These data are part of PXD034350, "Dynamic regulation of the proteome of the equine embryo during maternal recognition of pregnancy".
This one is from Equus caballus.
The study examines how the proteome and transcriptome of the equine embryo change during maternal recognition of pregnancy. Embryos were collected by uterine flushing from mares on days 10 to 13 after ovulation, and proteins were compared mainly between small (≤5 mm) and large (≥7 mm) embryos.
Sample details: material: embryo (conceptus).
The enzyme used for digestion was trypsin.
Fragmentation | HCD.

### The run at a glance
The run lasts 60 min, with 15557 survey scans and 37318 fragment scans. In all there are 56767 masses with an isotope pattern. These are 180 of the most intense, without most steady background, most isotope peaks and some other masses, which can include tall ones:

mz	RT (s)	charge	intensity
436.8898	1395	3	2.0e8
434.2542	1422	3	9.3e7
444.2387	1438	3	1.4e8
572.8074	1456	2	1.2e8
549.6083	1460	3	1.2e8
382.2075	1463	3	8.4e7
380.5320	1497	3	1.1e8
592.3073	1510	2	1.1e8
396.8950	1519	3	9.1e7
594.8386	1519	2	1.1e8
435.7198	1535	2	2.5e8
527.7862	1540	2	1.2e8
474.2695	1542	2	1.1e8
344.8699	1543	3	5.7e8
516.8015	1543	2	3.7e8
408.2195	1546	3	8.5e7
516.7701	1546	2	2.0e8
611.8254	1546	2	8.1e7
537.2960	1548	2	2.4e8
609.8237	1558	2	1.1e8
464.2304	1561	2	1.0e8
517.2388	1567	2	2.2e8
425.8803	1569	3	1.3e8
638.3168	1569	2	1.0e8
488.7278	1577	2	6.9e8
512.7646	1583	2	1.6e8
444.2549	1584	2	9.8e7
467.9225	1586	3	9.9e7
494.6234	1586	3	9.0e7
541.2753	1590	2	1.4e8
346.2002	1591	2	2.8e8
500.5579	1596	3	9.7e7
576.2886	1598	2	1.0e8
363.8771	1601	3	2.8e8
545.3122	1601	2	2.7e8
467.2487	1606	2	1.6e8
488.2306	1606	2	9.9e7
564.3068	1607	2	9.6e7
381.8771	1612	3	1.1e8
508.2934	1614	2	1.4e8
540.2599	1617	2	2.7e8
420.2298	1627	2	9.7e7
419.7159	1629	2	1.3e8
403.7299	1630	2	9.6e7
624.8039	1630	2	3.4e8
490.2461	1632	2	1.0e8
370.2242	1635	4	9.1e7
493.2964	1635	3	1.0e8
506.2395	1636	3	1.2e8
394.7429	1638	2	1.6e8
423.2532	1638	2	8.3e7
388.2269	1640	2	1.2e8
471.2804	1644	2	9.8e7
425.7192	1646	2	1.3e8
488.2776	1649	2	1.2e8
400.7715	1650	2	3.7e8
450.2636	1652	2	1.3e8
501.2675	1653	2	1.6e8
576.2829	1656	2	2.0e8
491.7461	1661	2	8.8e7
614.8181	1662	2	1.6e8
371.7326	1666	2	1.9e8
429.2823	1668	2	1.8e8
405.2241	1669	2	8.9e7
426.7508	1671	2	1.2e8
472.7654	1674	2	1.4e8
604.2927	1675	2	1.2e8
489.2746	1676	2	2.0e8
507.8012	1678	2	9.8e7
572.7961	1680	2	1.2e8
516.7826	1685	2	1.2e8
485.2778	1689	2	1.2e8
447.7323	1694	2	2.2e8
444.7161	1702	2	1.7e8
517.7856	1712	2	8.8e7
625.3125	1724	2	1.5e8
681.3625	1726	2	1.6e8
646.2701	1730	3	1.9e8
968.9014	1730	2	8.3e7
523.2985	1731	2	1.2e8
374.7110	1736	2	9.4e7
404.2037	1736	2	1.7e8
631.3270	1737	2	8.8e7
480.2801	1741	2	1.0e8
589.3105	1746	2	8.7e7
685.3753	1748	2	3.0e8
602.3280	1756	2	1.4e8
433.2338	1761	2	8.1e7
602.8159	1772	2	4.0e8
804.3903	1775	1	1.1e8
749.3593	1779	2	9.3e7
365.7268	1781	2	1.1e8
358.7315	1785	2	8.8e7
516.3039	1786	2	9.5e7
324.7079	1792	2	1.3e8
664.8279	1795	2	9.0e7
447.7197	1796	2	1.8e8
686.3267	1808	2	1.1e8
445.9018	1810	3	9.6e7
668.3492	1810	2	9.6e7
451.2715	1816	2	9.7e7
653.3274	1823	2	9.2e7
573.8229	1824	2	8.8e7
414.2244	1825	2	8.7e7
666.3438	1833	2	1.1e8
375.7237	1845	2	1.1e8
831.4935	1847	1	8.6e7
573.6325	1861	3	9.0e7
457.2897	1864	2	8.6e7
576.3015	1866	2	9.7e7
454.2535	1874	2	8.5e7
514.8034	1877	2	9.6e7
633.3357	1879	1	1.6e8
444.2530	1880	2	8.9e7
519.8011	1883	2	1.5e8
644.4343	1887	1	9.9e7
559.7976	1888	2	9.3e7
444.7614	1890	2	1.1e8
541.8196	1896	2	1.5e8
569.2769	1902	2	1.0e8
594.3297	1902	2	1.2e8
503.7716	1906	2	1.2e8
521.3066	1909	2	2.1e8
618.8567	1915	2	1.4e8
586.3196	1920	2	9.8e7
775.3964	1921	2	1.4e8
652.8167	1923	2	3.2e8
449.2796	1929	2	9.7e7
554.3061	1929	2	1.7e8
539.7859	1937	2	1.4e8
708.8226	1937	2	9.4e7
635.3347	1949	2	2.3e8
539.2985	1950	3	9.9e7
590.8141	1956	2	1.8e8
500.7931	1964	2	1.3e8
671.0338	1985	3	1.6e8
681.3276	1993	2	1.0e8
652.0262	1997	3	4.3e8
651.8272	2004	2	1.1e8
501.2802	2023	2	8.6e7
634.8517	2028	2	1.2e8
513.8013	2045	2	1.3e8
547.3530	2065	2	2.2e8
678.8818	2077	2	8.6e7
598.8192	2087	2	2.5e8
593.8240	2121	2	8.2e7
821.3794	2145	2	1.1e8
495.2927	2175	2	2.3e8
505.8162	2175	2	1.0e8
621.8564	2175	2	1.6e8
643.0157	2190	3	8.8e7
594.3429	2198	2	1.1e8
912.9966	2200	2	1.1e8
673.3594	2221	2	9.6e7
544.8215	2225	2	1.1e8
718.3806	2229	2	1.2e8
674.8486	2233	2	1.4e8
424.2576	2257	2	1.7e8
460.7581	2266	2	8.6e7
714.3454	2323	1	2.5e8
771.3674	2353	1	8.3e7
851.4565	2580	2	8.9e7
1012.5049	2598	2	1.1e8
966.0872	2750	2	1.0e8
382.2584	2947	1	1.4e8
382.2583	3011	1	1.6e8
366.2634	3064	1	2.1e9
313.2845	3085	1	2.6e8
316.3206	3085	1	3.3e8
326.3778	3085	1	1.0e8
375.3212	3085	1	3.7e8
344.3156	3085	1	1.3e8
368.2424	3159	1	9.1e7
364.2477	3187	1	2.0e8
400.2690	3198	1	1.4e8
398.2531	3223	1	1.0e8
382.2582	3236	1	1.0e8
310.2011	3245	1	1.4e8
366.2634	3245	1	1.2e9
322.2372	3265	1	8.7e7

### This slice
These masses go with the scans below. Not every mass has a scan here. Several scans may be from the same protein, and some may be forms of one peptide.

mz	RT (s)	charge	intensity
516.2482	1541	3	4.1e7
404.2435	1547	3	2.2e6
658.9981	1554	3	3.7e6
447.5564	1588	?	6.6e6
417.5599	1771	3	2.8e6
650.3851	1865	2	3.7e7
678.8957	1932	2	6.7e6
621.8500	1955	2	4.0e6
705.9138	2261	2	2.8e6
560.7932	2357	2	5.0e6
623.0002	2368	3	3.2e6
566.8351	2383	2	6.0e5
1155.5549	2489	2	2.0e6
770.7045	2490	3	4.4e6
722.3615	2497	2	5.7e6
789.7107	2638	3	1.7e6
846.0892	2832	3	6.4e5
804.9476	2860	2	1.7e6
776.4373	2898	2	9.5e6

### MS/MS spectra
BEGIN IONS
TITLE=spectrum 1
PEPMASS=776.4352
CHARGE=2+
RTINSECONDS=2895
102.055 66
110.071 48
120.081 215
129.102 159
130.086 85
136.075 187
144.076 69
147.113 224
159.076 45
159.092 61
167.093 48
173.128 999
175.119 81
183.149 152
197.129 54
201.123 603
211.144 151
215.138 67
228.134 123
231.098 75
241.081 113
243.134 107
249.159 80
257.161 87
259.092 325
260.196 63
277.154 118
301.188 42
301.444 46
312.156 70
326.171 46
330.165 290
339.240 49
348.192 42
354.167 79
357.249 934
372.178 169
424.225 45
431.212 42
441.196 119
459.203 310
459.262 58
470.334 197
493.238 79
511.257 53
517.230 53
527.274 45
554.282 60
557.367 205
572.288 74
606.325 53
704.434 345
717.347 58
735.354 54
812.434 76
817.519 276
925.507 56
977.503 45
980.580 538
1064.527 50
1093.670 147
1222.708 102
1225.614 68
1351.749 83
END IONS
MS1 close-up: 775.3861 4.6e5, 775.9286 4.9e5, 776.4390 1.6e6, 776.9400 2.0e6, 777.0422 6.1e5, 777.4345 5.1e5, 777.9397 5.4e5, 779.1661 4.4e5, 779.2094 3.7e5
What each peak is:
147.113  y1
260.196  y2
357.249  y3
470.334  y4
557.367  y5
704.434  y6
817.519  y7
980.580  y8
1093.670  y9
1222.708  y10
1351.749  y11
201.123  b2
330.165  b3
459.203  b4
572.288  b5
735.354  b6
129.102  y1-H2O
130.086  y1-NH3
339.240  y3-H2O
312.156  b3-H2O
441.196  b4-H2O
554.282  b5-H2O
717.347  b6-H2O
977.503  b8-H2O
1064.527  b9-H2O
173.128  a2
431.212  a4
183.149  internal LP-CO
211.144  internal LP
215.138  internal LE-CO
231.098  internal EE-CO
241.081  internal EE-H2O
243.134  internal LE
249.159  internal IY-CO
259.092  internal EE
277.154  internal IY
348.192  internal LFS
354.167  internal LEE-H2O
372.178  internal LEE
424.225  internal YLF
511.257  internal YLFS
102.055  immonium E
120.081  immonium F
136.075  immonium Y
Best candidate: SLEEIYLFSLPIK
Match probability: 0.99
From: Small ribosomal subunit protein uS5 (RPS2, A0A5F5Q172)

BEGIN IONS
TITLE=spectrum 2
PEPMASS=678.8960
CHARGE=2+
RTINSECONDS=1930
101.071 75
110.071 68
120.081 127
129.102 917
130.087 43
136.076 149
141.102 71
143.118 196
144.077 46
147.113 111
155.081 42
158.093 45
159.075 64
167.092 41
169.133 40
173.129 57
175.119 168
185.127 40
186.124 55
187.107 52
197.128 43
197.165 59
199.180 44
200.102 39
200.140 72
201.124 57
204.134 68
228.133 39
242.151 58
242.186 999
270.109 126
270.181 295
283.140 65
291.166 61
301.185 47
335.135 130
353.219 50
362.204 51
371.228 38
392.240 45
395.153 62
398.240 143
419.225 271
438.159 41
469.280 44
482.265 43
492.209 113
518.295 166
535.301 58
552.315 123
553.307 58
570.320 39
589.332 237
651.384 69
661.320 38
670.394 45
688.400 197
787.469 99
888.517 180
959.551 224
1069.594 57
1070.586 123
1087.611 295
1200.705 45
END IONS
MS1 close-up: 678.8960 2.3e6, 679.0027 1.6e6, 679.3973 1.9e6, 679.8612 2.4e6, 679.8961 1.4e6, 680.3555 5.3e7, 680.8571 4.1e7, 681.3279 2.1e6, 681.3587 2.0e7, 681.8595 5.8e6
What each peak is:
147.113  y1
291.166  y3
362.204  y4
419.225  y5
518.295  y6
589.332  y7
688.400  y8
787.469  y9
888.517  y10
959.551  y11
1087.611  y12
1200.705  y13
270.181  b2
398.240  b3
469.280  b4
570.320  b5
130.087  y1-NH3
1069.594  y12-H2O
1070.586  y12-NH3
535.301  y12-H2O(2+)
552.315  b5-H2O
651.384  b6-H2O
129.102  a1
242.186  a2
173.129  internal TV-CO
200.102  internal QA
201.124  internal TV
228.133  internal AVG
242.151  internal LQ
371.228  internal ATVV
101.071  immonium Q
Best candidate: (cam)-VLQATVVAVGAGSK
Match probability: 0.80
From: 10 kDa heat shock protein, mitochondrial (HSPE1, A0A9L0SWR6), if the peptide is right

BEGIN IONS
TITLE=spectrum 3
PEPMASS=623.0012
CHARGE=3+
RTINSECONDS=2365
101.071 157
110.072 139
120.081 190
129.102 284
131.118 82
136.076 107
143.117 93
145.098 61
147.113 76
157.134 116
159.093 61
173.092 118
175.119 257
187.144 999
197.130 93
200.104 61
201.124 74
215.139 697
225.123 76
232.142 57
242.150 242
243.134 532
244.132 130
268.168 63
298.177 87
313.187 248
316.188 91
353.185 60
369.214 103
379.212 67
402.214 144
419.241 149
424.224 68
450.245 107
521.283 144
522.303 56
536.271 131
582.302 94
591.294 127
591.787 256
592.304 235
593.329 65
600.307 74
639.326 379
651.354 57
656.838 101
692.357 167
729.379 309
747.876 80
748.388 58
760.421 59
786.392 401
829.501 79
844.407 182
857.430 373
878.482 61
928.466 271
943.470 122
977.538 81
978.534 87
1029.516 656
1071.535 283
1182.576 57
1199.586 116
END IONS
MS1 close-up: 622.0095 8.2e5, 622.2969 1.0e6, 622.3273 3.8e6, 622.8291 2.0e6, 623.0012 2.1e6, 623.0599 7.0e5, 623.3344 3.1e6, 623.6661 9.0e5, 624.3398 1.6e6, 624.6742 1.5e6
What each peak is:
175.119  y1
232.142  y2
379.212  y3
450.245  y4
521.283  y5
729.379  y7
844.407  y8
943.470  y9
1071.535  y11
536.271  y11(2+)
1199.586  y12
600.307  y12(2+)
656.838  y13(2+)
692.357  y14(2+)
243.134  b2
1182.576  y12-NH3
591.294  y12-H2O(2+)
591.787  y12-NH3(2+)
747.876  y15-NH3(2+)
225.123  b2-H2O
215.139  a2
313.187  internal LQA
101.071  immonium Q
110.072  immonium H
120.081  immonium F
Best candidate: LELQAIQGAVDHAAAFGR
Match probability: 0.99
From: Glyoxalase domain-containing protein 4 (GLOD4, K9KCF1)

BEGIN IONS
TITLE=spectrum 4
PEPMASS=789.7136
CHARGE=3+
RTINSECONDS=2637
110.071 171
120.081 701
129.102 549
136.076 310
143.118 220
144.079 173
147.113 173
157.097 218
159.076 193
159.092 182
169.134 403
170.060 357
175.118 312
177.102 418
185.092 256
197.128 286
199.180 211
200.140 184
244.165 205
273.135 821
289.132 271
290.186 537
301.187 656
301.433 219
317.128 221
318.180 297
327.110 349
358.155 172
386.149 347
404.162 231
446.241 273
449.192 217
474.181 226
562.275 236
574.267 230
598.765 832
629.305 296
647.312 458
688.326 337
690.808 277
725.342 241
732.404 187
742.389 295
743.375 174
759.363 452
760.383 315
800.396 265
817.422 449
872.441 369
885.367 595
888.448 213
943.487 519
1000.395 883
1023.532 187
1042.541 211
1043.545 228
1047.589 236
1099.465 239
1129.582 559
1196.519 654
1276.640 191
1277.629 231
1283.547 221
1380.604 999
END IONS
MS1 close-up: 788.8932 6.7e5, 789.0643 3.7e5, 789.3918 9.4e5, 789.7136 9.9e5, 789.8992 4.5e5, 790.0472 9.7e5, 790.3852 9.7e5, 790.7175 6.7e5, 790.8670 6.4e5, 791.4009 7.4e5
What each peak is:
175.118  y1
449.192  y3
562.275  y4
725.342  y5
885.367  y6
1000.395  y7
1099.465  y8
1196.519  y9
598.765  y9(2+)
1283.547  y10
1380.604  y11
690.808  y11(2+)
318.180  b2
446.241  b3
647.312  b5
817.422  b7
888.448  b8
629.305  b5-H2O
742.389  b6-H2O
743.375  b6-NH3
800.396  b7-NH3
177.102  a1
290.186  a2
157.097  internal PS-CO
169.134  internal VP-CO
185.092  internal PS
197.128  internal VP
120.081  immonium F
136.076  immonium Y
Best candidate: (cam)-FLQNSLGAVPSPVDC(cam)YLC(cam)NR
Match probability: 0.70
From: Cystathionine gamma-lyase (CTH, A0A9L0R180), if the peptide is right

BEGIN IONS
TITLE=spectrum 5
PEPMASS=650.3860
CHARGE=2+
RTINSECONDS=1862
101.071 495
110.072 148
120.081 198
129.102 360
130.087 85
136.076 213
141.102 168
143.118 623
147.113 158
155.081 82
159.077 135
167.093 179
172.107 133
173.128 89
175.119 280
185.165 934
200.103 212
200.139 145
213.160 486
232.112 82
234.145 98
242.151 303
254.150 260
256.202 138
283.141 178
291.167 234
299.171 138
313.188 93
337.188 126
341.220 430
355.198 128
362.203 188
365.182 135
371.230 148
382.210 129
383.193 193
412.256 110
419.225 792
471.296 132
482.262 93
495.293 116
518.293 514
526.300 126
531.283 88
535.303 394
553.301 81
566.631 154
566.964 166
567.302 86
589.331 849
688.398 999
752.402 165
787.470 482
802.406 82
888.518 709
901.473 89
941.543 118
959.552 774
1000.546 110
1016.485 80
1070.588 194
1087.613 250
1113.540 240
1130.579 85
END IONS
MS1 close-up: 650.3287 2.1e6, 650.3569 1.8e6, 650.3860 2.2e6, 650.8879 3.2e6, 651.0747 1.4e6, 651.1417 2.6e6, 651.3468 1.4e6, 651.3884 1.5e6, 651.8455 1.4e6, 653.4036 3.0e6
What each peak is:
147.113  y1
234.145  y2
291.167  y3
362.203  y4
419.225  y5
518.293  y6
589.331  y7
688.398  y8
787.470  y9
888.518  y10
959.552  y11
1087.613  y12
213.160  b2
341.220  b3
412.256  b4
129.102  y1-H2O
130.087  y1-NH3
941.543  y11-H2O
1070.588  y12-NH3
535.303  y12-H2O(2+)
495.293  b5-H2O
185.165  a2
172.107  internal QA-CO
200.103  internal QA
242.151  internal LQ
299.171  internal AVGA
313.188  internal LQA
371.230  internal ATVV
101.071  immonium Q
Best candidate: VLQATVVAVGAGSK
Match probability: 0.99
From: 10 kDa heat shock protein, mitochondrial (HSPE1, A0A9L0SWR6)

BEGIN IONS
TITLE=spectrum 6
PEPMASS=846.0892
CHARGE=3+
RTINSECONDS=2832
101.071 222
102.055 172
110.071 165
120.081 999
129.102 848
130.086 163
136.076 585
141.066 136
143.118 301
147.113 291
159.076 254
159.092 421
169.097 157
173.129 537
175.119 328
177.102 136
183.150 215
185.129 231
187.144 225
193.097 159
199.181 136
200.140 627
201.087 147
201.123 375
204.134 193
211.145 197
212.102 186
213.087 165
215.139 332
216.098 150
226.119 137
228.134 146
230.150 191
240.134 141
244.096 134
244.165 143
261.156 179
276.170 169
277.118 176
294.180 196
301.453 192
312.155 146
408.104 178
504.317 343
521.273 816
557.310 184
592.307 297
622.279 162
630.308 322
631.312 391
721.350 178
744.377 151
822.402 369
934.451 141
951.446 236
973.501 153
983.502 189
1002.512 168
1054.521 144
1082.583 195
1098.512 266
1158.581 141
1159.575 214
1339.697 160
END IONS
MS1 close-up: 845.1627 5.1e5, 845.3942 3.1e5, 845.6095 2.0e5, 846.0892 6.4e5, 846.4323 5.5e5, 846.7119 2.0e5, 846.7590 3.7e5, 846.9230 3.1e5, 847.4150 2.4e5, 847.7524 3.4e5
What each peak is:
147.113  y1
521.273  y5
592.307  y6
721.350  y7
822.402  y8
951.446  y9
1098.512  y10
557.310  b4
983.502  b8
1082.583  b9
1339.697  b12
129.102  y1-H2O
130.086  y1-NH3
212.102  internal PGG
226.119  internal APG
102.055  immonium E
120.081  immonium F
136.076  immonium Y
159.092  immonium W
Best candidate: KLEWPLSEVAEGVFETEAPGGYK
Match probability: 0.99
From: Glyoxalase domain-containing protein 4 (GLOD4, K9KCF1)

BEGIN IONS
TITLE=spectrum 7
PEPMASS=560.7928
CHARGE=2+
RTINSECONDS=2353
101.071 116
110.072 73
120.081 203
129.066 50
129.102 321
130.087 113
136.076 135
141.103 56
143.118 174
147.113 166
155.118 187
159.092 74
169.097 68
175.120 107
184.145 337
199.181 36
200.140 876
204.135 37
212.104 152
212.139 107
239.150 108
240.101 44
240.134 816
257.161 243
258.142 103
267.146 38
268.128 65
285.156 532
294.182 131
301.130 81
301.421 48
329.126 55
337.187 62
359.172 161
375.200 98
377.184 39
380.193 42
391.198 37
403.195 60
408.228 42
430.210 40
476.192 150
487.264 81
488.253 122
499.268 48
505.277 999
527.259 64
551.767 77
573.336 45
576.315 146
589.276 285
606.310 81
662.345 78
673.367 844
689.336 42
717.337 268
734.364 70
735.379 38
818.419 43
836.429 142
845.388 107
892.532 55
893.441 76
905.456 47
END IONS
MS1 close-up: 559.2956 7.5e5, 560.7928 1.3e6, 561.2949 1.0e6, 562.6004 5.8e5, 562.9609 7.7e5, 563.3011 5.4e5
What each peak is: nothing assigned
Best candidate: none found

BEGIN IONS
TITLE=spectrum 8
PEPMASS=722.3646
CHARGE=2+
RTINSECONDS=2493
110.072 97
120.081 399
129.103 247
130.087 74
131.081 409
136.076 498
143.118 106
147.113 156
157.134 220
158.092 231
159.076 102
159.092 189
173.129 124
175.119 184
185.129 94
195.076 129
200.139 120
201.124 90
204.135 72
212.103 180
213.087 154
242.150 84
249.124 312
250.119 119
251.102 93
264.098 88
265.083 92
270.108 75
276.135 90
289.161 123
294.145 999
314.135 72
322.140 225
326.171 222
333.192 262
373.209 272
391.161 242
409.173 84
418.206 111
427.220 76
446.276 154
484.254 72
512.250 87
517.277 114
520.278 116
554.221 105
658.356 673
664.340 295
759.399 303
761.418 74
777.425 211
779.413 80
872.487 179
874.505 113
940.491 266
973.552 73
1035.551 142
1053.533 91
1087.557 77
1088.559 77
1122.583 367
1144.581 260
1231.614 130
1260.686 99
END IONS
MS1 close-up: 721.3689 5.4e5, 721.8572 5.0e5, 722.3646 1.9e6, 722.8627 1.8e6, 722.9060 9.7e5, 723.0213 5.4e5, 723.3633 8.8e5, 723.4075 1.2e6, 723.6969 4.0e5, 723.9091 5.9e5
What each peak is:
147.113  y1
333.192  y2
446.276  y3
658.356  y5
759.399  y6
872.487  y7
1035.551  y8
1122.583  y9
159.076  b1
322.140  b2
409.173  b3
129.103  y1-H2O
130.087  y1-NH3
391.161  b3-H2O
554.221  b4-H2O
131.081  a1
294.145  a2
213.087  internal PD
251.102  internal YS
314.135  internal TPD
326.171  internal PDL
427.220  internal LTPD
512.250  internal PDLW
136.076  immonium Y
159.092  immonium W
Best candidate: (cam)-TYSYLTPDLWK
Match probability: 0.80
From: Small ribosomal subunit protein uS5 (RPS2, A0A5F5Q172), if the peptide is right

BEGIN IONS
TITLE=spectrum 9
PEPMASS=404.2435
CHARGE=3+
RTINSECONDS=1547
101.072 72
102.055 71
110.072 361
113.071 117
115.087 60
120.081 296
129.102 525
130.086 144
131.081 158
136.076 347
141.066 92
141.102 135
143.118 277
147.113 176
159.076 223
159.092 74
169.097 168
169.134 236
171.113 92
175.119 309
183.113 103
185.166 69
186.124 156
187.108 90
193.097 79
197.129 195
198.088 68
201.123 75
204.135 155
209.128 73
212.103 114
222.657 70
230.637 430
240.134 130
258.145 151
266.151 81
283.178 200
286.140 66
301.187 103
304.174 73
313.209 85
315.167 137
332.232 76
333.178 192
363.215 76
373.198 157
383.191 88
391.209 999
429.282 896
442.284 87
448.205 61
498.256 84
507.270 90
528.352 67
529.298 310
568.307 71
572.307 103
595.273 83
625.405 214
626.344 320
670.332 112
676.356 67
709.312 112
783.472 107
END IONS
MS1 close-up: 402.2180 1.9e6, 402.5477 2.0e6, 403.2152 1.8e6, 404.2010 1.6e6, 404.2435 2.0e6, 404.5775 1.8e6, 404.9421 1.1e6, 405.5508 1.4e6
What each peak is:
147.113  y1
332.232  y2
429.282  y3
528.352  y4
625.405  y5
313.209  y5(2+)
783.472  y7
159.076  b2
129.102  y1-H2O
130.086  y1-NH3
141.066  b2-H2O
198.088  b3-H2O
568.307  b7-H2O
131.081  a2
240.134  internal VSA-H2O
258.145  internal VSA
Best candidate: GTGIVSAPVPK(cam)K
Match probability: 0.70
From: Small ribosomal subunit protein uS5 (RPS2, A0A5F5Q172), if the peptide is right

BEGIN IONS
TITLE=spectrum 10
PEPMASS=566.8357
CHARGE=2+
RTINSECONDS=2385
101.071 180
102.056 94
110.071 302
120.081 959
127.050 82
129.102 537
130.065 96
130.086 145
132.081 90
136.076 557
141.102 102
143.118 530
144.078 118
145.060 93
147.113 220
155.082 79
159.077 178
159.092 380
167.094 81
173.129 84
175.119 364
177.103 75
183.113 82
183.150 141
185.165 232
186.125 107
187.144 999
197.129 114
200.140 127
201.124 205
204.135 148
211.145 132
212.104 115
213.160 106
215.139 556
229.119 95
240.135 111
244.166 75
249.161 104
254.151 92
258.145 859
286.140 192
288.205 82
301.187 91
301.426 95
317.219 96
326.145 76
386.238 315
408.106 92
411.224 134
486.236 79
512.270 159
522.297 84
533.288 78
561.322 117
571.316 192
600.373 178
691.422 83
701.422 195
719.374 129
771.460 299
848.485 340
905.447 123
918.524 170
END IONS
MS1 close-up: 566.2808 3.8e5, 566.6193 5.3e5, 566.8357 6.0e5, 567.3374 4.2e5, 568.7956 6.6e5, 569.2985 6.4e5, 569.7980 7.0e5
What each peak is:
147.113  y1
561.322  y5
771.460  y7
386.238  y7(2+)
918.524  y8
215.139  b2
129.102  y1-H2O
130.086  y1-NH3
197.129  b2-H2O
187.144  a2
512.270  internal PLTEA
102.056  immonium E
120.081  immonium F
Best candidate: TLFPLTEAIK
Match probability: 0.70
From: X-ray repair cross-complementing protein 5 (XRCC5, A0A9L0T516), if the peptide is right

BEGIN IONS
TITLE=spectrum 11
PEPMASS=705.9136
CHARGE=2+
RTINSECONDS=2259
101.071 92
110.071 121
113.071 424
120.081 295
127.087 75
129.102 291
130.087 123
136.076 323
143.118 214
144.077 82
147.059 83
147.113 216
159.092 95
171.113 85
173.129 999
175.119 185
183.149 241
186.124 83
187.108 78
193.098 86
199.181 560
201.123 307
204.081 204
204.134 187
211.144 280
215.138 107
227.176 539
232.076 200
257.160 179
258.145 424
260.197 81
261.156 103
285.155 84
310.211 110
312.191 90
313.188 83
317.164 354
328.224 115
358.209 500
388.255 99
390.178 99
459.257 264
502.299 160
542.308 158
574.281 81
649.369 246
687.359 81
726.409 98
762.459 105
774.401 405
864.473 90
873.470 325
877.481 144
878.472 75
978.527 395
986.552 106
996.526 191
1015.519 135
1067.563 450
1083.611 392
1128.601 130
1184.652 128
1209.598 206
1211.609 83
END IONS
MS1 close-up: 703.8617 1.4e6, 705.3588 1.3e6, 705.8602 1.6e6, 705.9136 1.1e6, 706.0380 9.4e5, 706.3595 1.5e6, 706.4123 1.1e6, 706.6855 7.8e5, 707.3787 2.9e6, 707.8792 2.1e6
What each peak is: nothing assigned
Best candidate: unknown

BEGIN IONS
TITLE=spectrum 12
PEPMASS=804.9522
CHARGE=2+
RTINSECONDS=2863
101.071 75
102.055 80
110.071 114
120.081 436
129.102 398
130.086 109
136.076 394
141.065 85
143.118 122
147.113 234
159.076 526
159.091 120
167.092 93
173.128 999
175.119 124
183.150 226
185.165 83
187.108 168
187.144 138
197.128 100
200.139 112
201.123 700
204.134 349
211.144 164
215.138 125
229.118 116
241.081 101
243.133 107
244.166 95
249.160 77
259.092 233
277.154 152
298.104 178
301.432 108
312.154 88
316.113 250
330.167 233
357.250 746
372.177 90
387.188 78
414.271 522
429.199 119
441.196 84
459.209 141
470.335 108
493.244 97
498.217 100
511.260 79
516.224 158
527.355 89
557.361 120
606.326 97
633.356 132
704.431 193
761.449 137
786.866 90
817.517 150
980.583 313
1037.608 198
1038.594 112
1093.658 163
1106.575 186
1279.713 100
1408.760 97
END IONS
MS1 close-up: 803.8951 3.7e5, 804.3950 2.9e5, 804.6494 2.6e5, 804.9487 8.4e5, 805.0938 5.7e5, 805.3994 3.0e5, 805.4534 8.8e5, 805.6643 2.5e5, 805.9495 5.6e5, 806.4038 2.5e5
Against scan 1, the neutral mass is about 57.03 Da heavier. Shared peaks include that scan's y1, y3, y4, y5, y6, y7, y8 and y9. Shifted by that mass: that scan's b4 to 516.224, y11 to 1408.760.
What each peak is:
147.113  y1
357.250  y3
470.335  y4
557.361  y5
704.431  y6
817.517  y7
980.583  y8
1093.658  y9
1279.713  y10
1408.760  y11
201.123  b2
330.167  b3
516.224  b4
129.102  y1-H2O
130.086  y1-NH3
312.154  b3-H2O
498.217  b4-H2O
173.128  a2
183.150  internal LP-CO
211.144  internal LP
215.138  internal LE-CO
243.133  internal LE
249.160  internal IY-CO
277.154  internal IY
298.104  internal EE(cam)-H2O
316.113  internal EE(cam)
429.199  internal LEE(cam)
102.055  immonium E
120.081  immonium F
136.076  immonium Y
Best candidate: SLEE(cam)IYLFSLPIK
Match probability: 0.75
From: Small ribosomal subunit protein uS5 (RPS2, A0A5F5Q172), if the peptide is right

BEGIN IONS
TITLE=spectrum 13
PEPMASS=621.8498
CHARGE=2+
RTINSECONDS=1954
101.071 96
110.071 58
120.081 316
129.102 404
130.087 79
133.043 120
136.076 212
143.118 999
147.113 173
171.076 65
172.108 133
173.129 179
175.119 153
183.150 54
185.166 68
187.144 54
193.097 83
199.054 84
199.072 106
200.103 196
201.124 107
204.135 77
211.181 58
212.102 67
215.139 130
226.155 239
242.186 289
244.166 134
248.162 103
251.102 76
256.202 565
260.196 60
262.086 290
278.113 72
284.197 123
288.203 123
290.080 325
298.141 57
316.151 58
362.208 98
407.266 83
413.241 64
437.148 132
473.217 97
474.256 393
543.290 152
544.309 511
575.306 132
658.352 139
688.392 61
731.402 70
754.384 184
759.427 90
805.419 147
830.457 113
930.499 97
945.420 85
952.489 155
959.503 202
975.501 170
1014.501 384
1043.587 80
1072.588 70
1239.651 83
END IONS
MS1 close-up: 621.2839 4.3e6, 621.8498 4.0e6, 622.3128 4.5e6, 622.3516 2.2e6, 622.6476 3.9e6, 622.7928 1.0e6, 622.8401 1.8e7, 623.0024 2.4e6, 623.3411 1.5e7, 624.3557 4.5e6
What each peak is:
147.113  y1
248.162  y2
474.256  y4
575.306  y5
688.392  y6
759.427  y7
830.457  y8
959.503  y9
1072.588  y10
284.197  b2
413.241  b3
129.102  y1-H2O
130.087  y1-NH3
143.118  a1
256.202  a2
Best candidate: (cam)-LLEAAITPETK
Match probability: 0.85
From: Cystathionine gamma-lyase (CTH, A0A9L0R180)

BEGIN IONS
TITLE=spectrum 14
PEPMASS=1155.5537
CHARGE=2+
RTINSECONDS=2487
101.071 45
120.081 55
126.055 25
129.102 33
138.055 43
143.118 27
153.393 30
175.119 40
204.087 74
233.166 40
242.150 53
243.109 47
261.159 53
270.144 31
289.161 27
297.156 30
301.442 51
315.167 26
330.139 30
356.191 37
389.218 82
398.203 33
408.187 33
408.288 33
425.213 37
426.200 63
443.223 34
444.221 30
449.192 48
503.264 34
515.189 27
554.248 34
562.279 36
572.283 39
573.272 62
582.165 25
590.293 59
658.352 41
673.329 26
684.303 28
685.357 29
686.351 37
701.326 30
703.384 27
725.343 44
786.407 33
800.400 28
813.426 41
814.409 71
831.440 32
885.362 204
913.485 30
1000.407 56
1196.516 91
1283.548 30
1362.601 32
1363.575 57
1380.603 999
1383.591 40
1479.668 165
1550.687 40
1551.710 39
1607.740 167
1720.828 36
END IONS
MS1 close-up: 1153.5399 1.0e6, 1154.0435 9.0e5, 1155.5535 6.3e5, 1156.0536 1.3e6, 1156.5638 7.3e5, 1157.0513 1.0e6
What each peak is:
175.119  y1
289.161  y2
449.192  y3
562.279  y4
725.343  y5
885.362  y6
1000.407  y7
1196.516  y9
1283.548  y10
1380.603  y11
1479.668  y12
1550.687  y13
1607.740  y14
1720.828  y15
261.159  b2
389.218  b3
503.264  b4
590.293  b5
703.384  b6
831.440  b8
1362.601  y11-H2O
1363.575  y11-NH3
572.283  b5-H2O
573.272  b5-NH3
685.357  b6-H2O
686.351  b6-NH3
813.426  b8-H2O
814.409  b8-NH3
913.485  b9-NH3
233.166  a2
242.150  internal LQ
243.109  internal QN
297.156  internal NSL-H2O
315.167  internal NSL
330.139  internal QNS
356.191  internal LQN
443.223  internal LQNS
101.071  immonium Q
120.081  immonium F
Best candidate: FLQNSLGAVPSPVDC(cam)YLC(cam)NR
Match probability: 0.99
From: Cystathionine gamma-lyase (CTH, A0A9L0R180)

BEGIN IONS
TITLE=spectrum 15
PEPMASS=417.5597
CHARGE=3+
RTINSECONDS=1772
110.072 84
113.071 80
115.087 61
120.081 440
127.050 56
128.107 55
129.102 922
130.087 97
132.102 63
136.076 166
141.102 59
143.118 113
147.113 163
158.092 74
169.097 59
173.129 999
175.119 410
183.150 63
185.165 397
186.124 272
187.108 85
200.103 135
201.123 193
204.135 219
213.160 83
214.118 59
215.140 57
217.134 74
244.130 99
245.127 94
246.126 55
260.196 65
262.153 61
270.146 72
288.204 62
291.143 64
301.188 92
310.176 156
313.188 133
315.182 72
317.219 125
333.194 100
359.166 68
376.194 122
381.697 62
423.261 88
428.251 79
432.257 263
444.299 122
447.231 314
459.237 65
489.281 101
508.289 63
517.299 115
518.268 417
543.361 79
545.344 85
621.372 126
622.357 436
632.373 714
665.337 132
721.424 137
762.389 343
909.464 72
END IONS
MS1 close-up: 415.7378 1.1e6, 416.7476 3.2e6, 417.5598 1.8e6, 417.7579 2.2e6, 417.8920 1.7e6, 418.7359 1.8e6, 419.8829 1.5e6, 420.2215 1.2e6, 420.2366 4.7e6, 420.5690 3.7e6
What each peak is:
175.119  y1
262.153  y2
376.194  y3
447.231  y4
518.268  y5
665.337  y6
762.389  y7
381.697  y7(2+)
909.464  y8
214.118  b2
489.281  b4
158.092  y1-NH3
245.127  y2-NH3
359.166  y3-NH3
129.102  a1
186.124  a2
333.194  internal GKF
120.081  immonium F
Best candidate: (cam)-VGKFPFAANSR
Match probability: 0.70
From: Dihydrolipoyl dehydrogenase (DLD, F6U3F1), if the peptide is right

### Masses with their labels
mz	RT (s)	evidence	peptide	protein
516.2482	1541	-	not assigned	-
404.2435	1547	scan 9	GTGIVSAPVPK(cam)K (uncertain)	RPS2, if the peptide is right
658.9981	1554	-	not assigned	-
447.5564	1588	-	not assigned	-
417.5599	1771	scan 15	(cam)-VGKFPFAANSR (uncertain)	DLD, if the peptide is right
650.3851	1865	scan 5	VLQATVVAVGAGSK	HSPE1
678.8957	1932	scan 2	(cam)-VLQATVVAVGAGSK (uncertain)	HSPE1, if the peptide is right
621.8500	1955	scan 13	(cam)-LLEAAITPETK	CTH
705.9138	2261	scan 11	not assigned	-
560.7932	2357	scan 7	not assigned	-
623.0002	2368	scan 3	LELQAIQGAVDHAAAFGR	GLOD4
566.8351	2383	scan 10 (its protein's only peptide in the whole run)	TLFPLTEAIK (uncertain)	XRCC5, if the peptide is right (rests on one peptide)
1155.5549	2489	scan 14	FLQNSLGAVPSPVDC(cam)YLC(cam)NR	CTH
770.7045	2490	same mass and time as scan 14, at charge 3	FLQNSLGAVPSPVDC(cam)YLC(cam)NR	CTH
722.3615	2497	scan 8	(cam)-TYSYLTPDLWK (uncertain)	RPS2, if the peptide is right
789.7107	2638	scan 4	(cam)-FLQNSLGAVPSPVDC(cam)YLC(cam)NR (uncertain)	CTH, if the peptide is right
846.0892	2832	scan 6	KLEWPLSEVAEGVFETEAPGGYK	GLOD4
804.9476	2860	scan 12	SLEE(cam)IYLFSLPIK (uncertain)	RPS2, if the peptide is right
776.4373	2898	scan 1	SLEEIYLFSLPIK	RPS2

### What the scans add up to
- Scans 3 and 6: 2 peptides of Glyoxalase domain-containing protein 4 (GLOD4, K9KCF1). These scans cover residues 102-124 and 184-201 of its 298 residues.
- Scans 13 and 14: 2 peptides of Cystathionine gamma-lyase (CTH, A0A9L0R180). These scans cover residues 169-179 and 265-284 of its 432 residues. Scan 4 may belong here too.